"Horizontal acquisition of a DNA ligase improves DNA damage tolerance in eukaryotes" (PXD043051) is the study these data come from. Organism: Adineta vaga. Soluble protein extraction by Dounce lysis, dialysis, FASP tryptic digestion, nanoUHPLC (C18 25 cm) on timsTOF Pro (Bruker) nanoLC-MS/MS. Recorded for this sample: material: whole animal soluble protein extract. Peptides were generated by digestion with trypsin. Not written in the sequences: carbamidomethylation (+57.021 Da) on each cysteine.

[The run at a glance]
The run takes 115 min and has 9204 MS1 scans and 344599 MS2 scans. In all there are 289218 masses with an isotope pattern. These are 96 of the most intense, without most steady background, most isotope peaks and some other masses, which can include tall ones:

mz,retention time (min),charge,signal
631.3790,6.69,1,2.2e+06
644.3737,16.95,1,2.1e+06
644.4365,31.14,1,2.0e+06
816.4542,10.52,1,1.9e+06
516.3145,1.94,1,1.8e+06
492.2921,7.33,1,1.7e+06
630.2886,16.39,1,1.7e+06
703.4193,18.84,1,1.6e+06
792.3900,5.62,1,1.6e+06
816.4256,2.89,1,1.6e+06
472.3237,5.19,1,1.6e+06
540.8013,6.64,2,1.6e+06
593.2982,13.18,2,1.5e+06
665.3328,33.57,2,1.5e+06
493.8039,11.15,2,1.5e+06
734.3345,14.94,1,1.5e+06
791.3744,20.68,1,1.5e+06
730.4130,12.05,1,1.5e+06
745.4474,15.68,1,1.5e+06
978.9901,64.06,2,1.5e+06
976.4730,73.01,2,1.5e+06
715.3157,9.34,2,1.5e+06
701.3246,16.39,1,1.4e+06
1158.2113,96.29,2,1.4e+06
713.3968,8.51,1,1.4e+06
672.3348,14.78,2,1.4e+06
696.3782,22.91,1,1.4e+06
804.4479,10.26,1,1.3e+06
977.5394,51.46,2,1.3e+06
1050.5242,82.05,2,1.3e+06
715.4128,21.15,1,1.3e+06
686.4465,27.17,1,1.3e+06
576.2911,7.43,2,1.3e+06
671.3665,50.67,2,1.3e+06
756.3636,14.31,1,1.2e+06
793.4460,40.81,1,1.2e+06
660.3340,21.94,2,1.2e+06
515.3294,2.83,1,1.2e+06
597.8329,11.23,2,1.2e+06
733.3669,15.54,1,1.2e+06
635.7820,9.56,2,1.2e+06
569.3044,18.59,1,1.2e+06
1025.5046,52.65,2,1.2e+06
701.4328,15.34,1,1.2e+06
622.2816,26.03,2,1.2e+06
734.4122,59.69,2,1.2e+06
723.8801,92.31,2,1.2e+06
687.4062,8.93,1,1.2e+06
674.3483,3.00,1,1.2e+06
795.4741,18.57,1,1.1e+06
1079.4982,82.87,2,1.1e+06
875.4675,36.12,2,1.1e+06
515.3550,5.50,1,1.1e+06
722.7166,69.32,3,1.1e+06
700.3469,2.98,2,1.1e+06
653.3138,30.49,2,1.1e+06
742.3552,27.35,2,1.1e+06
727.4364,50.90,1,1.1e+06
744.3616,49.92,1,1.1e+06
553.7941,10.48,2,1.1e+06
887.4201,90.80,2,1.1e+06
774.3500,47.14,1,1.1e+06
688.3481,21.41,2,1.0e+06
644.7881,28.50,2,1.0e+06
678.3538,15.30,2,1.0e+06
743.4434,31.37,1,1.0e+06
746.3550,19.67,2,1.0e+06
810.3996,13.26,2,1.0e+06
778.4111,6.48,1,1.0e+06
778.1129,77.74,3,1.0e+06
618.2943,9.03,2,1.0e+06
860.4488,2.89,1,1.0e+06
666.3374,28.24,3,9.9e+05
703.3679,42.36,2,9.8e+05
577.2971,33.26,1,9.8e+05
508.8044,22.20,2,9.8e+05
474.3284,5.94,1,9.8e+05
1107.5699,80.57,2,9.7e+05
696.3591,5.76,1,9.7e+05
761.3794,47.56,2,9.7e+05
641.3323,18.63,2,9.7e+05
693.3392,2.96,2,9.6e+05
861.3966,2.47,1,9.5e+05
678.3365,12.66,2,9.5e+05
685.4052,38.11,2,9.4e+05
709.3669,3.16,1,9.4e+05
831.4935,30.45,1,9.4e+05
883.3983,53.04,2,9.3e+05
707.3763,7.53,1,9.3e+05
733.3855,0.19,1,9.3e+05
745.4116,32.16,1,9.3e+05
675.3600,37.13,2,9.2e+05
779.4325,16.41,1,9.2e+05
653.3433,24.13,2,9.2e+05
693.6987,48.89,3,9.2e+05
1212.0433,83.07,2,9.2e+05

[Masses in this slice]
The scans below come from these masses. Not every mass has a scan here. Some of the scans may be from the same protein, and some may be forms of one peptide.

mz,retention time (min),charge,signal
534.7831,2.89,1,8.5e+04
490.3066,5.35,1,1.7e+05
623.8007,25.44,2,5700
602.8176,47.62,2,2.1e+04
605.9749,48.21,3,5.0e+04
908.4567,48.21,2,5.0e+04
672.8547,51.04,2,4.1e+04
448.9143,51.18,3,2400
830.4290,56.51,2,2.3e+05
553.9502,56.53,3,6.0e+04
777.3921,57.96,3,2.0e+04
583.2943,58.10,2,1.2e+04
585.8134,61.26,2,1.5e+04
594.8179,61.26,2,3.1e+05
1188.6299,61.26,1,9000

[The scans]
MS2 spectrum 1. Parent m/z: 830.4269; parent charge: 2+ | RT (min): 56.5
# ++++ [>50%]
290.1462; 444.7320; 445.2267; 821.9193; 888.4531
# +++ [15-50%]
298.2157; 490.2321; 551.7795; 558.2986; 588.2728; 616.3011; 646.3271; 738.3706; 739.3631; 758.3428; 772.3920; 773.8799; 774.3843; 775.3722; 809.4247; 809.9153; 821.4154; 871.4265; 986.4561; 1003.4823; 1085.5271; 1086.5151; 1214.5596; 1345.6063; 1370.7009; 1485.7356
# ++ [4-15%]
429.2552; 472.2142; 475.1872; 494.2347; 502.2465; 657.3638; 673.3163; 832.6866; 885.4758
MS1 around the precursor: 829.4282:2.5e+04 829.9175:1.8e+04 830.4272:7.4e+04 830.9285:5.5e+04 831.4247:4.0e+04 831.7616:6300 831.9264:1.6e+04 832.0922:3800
Peptide candidates: {"IAIMEVDLERAEDR": "confident, 99%"}
Ions assigned: 290.1462 y_2 | 298.2157 b_3 | 429.2552 b_4 | 444.7320 y_7^2 | 472.2142 y_4-18 | 475.1872 internal MEVD | 490.2321 y_4 | 502.2465 y_8^2 | 551.7795 y_9^2 | 558.2986 b_5 | 616.3011 y_10^2 | 646.3271 y_5 | 657.3638 b_6 | 673.3163 y_11-17^2 | 738.3706 y_12^2 | 758.3428 y_6-17 | 772.3920 b_7 | 773.8799 y_13^2 | 774.3843 y_13^2+i | 775.3722 y_6 | 821.4154 p-18^2 | 821.9193 p-17^2 | 871.4265 y_7-17 | 885.4758 b_8 | 888.4531 y_7 | 986.4561 y_8-17 | 1003.4823 y_8 | 1085.5271 y_9-17 | 1214.5596 y_10-17 | 1345.6063 y_11-17 | 1370.7009 b_12 | 1485.7356 b_13

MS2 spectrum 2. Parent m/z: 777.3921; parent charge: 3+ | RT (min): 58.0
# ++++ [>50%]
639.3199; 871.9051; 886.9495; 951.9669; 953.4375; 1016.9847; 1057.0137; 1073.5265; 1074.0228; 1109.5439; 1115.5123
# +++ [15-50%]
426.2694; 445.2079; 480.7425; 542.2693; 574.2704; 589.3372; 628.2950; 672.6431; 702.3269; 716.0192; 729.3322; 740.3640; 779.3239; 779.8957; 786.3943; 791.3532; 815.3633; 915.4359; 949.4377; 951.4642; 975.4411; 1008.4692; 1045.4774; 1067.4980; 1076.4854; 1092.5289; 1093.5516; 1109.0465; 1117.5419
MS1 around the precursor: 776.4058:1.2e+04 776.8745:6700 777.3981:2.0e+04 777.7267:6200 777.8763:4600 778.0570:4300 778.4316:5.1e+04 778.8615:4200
Compared with scan 1, this peptide measures about 670.32 Da heavier. Shifted by that mass, divided by the ion's charge: that scan's y_7^2 to 779.8957 (y_14^2 here), y_9^2 to 886.9495 (y_16^2 here), y_10^2 to 951.4642 (y_17^2 here), y_12^2 to 1073.5265 (y_19^2 here), y_13^2 to 1109.0465 (y_20^2 here).
Peptide candidates: {"IAIMEVDLERAEDRAEAAEAK": "probable, 90%"}
Ions assigned: 480.7425 y_9^2 | 716.0192 y_19^3 | 779.8957 y_14^2 | 886.9495 y_16^2 | 951.4642 y_17^2 | 1008.4692 y_18-17^2 | 1016.9847 y_18^2 | 1057.0137 b_19^2 | 1073.5265 y_19^2 | 1074.0228 y_19^2+i | 1092.5289 b_20^2 | 1109.0465 y_20^2 | 1109.5439 y_20^2+i

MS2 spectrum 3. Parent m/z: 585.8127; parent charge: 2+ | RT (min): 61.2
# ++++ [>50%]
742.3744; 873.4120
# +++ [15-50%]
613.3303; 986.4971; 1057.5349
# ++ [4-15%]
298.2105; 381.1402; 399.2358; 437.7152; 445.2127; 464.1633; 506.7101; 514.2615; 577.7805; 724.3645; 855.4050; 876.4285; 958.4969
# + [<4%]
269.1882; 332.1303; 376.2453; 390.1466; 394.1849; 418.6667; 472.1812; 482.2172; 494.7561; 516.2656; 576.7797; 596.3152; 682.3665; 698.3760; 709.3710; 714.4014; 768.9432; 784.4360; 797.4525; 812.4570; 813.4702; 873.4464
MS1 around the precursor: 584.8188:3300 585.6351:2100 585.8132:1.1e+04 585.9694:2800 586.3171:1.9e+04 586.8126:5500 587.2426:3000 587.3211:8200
Peptide candidates: {"IAIMEVDLE[Dehydrated]R": "probable, 85%", "anything else": "unlikely, 15%"}
Ions assigned: 298.2105 b_3 | 399.2358 y_3 | 445.2127 internal AIME | 514.2615 y_4 | 613.3303 y_5 | 724.3645 y_6-18 | 742.3744 y_6 | 855.4050 y_7-18 | 873.4120 y_7 | 986.4971 y_8 | 1057.5349 y_9

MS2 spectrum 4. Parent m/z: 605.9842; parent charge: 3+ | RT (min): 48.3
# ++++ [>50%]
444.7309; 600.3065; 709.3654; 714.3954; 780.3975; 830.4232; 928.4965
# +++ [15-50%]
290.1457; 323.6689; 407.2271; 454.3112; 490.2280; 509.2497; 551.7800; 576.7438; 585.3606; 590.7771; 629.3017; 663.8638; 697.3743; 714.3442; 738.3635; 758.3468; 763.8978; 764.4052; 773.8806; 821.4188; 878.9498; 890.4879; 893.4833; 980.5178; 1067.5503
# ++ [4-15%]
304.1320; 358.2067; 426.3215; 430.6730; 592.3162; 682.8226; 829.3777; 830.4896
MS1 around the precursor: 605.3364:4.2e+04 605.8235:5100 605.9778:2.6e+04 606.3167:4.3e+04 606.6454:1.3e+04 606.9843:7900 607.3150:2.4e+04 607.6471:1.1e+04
Against scan 1, this peptide measures about 156.09 Da heavier. The peaks in common include that scan's y_2, y_4, y_7^2, y_9^2, y_12^2 and y_13^2. Moved by the same mass: scan 1's b_3 to 454.3112 (b_4 here), b_4 to 585.3606 (b_5 here), b_5 to 714.3954 (b_6 here), b_7 to 928.4965 (b_8 here).
Peptide candidates: {"RIAIMEVDLERAEDR": "confident, 99%"}
Ions assigned: 290.1457 y_2 | 323.6689 y_5^2 | 426.3215 a_4 | 444.7309 y_7^2 | 454.3112 b_4 | 490.2280 y_4 | 551.7800 y_9^2 | 585.3606 b_5 | 600.3065 p-17^3 | 629.3017 y_5-17 | 663.8638 b_11^2 | 697.3743 b_6-17 | 714.3954 b_6 | 738.3635 y_12^2 | 758.3468 y_6-17 | 763.8978 b_13^2 | 764.4052 b_13^2+i | 773.8806 y_13^2 | 821.4188 b_14^2 | 830.4232 y_14^2 | 928.4965 b_8

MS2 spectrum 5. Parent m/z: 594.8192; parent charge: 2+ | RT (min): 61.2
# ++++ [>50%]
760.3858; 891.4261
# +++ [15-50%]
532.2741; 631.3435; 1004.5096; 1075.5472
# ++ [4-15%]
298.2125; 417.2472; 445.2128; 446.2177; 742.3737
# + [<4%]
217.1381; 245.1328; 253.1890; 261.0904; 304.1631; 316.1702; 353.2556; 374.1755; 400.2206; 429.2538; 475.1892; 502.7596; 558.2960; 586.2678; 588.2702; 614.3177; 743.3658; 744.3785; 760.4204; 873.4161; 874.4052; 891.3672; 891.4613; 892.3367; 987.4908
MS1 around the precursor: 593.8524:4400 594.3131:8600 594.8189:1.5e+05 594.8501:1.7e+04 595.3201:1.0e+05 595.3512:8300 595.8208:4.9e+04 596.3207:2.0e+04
Relative to scan 3, the neutral mass is about 18.01 Da heavier. Recurring here: scan 3's b_3. Shifted by that mass: scan 3's y_3 to 417.2472, y_4 to 532.2741, y_5 to 631.3435, y_6 to 760.3858, y_7 to 891.4261.
Peptide candidates: {"IAIMEVDLER": "confident, 99%"}
Ions assigned: 217.1381 internal IM-28 | 245.1328 internal IM | 261.0904 internal ME | 298.2125 b_3 | 304.1631 y_2 | 316.1702 internal AIM | 374.1755 internal IME | 400.2206 y_3-17 | 417.2472 y_3 | 429.2538 b_4 | 445.2128 internal AIME | 446.2177 y_7^2 | 475.1892 internal MEVD | 502.7596 y_8^2 | 532.2741 y_4 | 558.2960 b_5 | 614.3177 y_5-17 | 631.3435 y_5 | 742.3737 y_6-18 | 743.3658 y_6-17 | 760.3858 y_6 | 873.4161 y_7-18 | 874.4052 y_7-17 | 891.4261 y_7 | 987.4908 y_8-17 | 1004.5096 y_8 | 1075.5472 y_9

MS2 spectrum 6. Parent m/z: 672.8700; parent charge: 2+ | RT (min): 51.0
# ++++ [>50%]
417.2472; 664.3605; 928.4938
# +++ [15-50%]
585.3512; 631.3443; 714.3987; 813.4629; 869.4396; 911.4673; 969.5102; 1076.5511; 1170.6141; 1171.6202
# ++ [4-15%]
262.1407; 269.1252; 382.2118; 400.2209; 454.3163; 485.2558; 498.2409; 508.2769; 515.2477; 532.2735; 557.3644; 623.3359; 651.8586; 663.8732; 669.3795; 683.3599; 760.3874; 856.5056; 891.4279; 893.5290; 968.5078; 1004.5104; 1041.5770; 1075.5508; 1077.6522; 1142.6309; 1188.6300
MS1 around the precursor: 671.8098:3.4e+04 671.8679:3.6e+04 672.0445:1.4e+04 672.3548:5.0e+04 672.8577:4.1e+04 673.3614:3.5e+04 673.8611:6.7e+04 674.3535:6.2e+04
Relative to scan 5, the neutral mass is about 156.10 Da heavier. The peaks in common include that scan's y_3, y_4, y_5, y_6, y_7, y_8 and y_9. Moved by the same mass: that scan's b_3 to 454.3163 (b_4 here), b_4 to 585.3512 (b_5 here), b_5 to 714.3987 (b_6 here).
Peptide candidates: {"RIAIMEVDLER": "confident, 99%"}
Ions assigned: 400.2209 y_3-17 | 417.2472 y_3 | 454.3163 b_4 | 515.2477 y_4-17 | 532.2735 y_4 | 557.3644 a_5 | 585.3512 b_5 | 631.3443 y_5 | 663.8732 p-18^2 | 664.3605 p-17^2 | 714.3987 b_6 | 760.3874 y_6 | 813.4629 b_7 | 891.4279 y_7 | 911.4673 b_8-17 | 928.4938 b_8 | 1004.5104 y_8 | 1041.5770 b_9 | 1075.5508 y_9 | 1076.5511 y_9+i | 1142.6309 a_10 | 1170.6141 b_10 | 1171.6202 y_10-17 | 1188.6300 y_10

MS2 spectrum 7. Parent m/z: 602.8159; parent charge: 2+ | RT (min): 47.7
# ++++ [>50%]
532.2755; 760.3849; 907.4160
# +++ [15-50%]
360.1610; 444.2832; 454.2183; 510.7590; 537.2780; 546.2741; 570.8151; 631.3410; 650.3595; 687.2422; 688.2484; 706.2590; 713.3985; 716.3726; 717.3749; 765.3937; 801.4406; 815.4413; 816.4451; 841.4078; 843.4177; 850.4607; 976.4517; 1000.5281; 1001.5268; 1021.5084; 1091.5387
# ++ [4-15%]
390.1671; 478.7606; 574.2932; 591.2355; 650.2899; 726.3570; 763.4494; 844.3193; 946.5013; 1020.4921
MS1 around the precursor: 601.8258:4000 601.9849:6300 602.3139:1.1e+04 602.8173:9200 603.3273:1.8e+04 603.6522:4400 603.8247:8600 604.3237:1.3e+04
Relative to scan 5, this peptide measures about 15.99 Da heavier. The peaks in common include scan 5's y_4, y_5 and y_6. Shifted by that mass, divided by the ion's charge: scan 5's b_5 to 574.2932, y_7 to 907.4160, y_7^2 to 454.2183, y_8 to 1020.4921, y_8^2 to 510.7590.
Peptide candidates: {"IAIM[Oxidation]EVDLER": "confident, 99%"}
Ions assigned: 390.1671 internal IM[Oxidation]E | 454.2183 y_7^2 | 510.7590 y_8^2 | 532.2755 y_4 | 537.2780 y_9-18^2 | 546.2741 y_9^2 | 570.8151 p-64^2 | 574.2932 b_5 | 631.3410 y_5 | 760.3849 y_6 | 843.4177 y_7-64 | 907.4160 y_7 | 1020.4921 y_8 | 1091.5387 y_9

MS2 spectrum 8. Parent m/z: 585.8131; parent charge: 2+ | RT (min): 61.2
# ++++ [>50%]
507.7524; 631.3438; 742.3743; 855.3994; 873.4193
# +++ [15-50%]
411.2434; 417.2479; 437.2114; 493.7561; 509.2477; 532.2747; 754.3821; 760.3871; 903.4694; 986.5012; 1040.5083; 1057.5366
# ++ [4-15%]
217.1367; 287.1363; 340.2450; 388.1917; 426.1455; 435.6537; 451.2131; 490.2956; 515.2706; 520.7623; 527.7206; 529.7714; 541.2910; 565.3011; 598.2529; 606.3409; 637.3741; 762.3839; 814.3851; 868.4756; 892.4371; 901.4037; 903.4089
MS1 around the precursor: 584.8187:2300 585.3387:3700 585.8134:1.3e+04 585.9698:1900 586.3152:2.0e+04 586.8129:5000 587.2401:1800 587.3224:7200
Peptide candidates: not identified

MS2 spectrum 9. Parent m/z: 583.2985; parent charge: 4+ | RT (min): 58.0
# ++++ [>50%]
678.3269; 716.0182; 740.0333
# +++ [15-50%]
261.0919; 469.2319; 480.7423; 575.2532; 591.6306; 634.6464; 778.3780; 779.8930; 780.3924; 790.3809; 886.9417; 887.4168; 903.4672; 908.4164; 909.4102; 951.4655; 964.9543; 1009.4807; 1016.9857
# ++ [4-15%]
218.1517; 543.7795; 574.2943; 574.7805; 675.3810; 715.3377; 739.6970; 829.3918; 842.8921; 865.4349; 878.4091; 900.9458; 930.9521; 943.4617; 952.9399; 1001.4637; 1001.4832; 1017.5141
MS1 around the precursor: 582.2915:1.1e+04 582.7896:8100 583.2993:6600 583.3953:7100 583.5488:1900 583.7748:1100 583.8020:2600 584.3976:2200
The same neutral mass as scan 2, at another charge and at about the same time. Recurring here: that scan's y_9^2, y_14^2, y_16^2, y_17^2, y_18^2 and y_19^3.
Peptide candidates: {"IAIMEVDLERAEDRAEAAEAK": "probable, 90%"}
Ions assigned: 218.1517 y_2 | 261.0919 internal ME | 480.7423 y_9^2 | 591.6306 y_16^3 | 634.6464 y_17^3 | 678.3269 y_18^3 | 716.0182 y_19^3 | 739.6970 y_20^3 | 779.8930 y_14^2 | 780.3924 y_14^2+i | 886.9417 y_16^2 | 943.4617 y_9-17 | 951.4655 y_17^2 | 1016.9857 y_18^2

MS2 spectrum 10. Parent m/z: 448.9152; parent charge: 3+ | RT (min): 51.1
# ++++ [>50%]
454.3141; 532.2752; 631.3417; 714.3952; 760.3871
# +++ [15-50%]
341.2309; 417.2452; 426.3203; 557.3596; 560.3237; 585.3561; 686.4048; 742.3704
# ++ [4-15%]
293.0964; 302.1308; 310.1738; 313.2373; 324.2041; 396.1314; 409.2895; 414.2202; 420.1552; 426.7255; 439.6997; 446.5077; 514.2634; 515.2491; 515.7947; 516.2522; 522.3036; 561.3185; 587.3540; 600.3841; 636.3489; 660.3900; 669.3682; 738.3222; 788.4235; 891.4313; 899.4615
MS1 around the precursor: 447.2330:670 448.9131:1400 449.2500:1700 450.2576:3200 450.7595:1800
The same neutral mass as scan 6, at another charge and at about the same time. Recurring here: that scan's b_4, b_5, b_6, y_3, y_4, y_5, y_6 and y_7.
Peptide candidates: {"RIAIMEVDLER": "confident, 99%"}
Ions assigned: 313.2373 a_3 | 324.2041 b_3-17 | 341.2309 b_3 | 417.2452 y_3 | 426.3203 a_4 | 454.3141 b_4 | 514.2634 y_4-18 | 515.2491 y_4-17 | 532.2752 y_4 | 557.3596 a_5 | 585.3561 b_5 | 631.3417 y_5 | 686.4048 a_6 | 714.3952 b_6 | 742.3704 y_6-18 | 760.3871 y_6 | 891.4313 y_7

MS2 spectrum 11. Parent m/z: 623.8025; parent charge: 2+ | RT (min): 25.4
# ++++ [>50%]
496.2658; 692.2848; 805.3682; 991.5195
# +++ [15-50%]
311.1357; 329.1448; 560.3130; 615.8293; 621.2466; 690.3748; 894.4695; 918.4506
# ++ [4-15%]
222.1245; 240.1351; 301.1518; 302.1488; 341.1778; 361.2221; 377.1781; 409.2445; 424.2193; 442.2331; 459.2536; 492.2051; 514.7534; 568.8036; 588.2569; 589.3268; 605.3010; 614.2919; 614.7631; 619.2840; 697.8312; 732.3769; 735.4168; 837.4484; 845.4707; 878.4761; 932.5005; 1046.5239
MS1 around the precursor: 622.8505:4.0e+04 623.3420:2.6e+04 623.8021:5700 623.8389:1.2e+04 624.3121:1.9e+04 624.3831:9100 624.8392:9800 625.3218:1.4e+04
Peptide candidates: {"EAQLIAEDSDR": "confident, 99%"}
Ions assigned: 301.1518 a_3 | 311.1357 b_3-18 | 329.1448 b_3 | 377.1781 y_3 | 424.2193 b_4-18 | 442.2331 b_4 | 492.2051 y_4 | 514.7534 y_9-18^2 | 621.2466 y_5 | 692.2848 y_6 | 805.3682 y_7 | 918.4506 y_8

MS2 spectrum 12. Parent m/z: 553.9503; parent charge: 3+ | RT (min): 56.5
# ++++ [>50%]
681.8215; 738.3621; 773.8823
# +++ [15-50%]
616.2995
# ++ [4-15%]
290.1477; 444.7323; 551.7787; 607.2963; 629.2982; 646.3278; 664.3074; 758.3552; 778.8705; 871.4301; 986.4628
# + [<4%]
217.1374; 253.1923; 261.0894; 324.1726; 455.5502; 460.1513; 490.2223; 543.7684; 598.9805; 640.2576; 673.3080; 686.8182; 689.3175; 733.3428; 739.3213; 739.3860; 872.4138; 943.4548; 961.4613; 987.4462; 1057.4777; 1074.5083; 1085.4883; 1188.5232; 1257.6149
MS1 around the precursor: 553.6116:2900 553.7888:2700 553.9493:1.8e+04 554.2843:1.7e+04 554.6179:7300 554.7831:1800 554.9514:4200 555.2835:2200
The same neutral mass as scan 1, at another charge and at about the same time. Recurring here: scan 1's y_2, y_4, y_5, y_7^2, y_9^2, y_10^2, y_12^2 and y_13^2.
Peptide candidates: {"IAIMEVDLERAEDR": "confident, 99%"}
Ions assigned: 261.0894 internal ME | 290.1477 y_2 | 444.7323 y_7^2 | 490.2223 y_4 | 551.7787 y_9^2 | 607.2963 y_10-18^2 | 616.2995 y_10^2 | 629.2982 y_5-17 | 646.3278 y_5 | 673.3080 y_11-17^2 | 681.8215 y_11^2 | 738.3621 y_12^2 | 773.8823 y_13^2 | 871.4301 y_7-17 | 986.4628 y_8-17

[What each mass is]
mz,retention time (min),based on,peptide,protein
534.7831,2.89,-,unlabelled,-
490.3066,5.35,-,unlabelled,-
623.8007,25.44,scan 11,EAQLIAEDSDR,Tropomyosin (A0A813N2Z0)
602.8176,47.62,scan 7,IAIM[Oxidation]EVDLER,Tropomyosin (A0A813N2Z0)
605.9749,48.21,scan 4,RIAIMEVDLERAEDR,Tropomyosin (A0A813N2Z0)
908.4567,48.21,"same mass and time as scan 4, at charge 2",RIAIMEVDLERAEDR,Tropomyosin (A0A813N2Z0)
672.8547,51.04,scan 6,RIAIMEVDLER,Tropomyosin (A0A813N2Z0)
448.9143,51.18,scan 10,RIAIMEVDLER,Tropomyosin (A0A813N2Z0)
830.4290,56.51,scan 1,IAIMEVDLERAEDR,Tropomyosin (A0A813N2Z0)
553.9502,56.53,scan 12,IAIMEVDLERAEDR,Tropomyosin (A0A813N2Z0)
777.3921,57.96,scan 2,IAIMEVDLERAEDRAEAAEAK,Tropomyosin (A0A813N2Z0)
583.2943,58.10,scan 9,IAIMEVDLERAEDRAEAAEAK,Tropomyosin (A0A813N2Z0)
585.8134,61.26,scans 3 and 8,IAIMEVDLE[Dehydrated]R,Tropomyosin (A0A813N2Z0)
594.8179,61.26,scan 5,IAIMEVDLER,Tropomyosin (A0A813N2Z0)
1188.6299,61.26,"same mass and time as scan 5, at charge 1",IAIMEVDLER,Tropomyosin (A0A813N2Z0)

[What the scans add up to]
- Scans 1, 2, 3, 4, 5, 6, 7, 9, 10, 11 and 12: 6 peptides of Tropomyosin (EDS130_LOCUS1051, A0A813N2Z0, Adineta ricciae). These scans cover residues 160-170 and 178-199 of its 294 residues.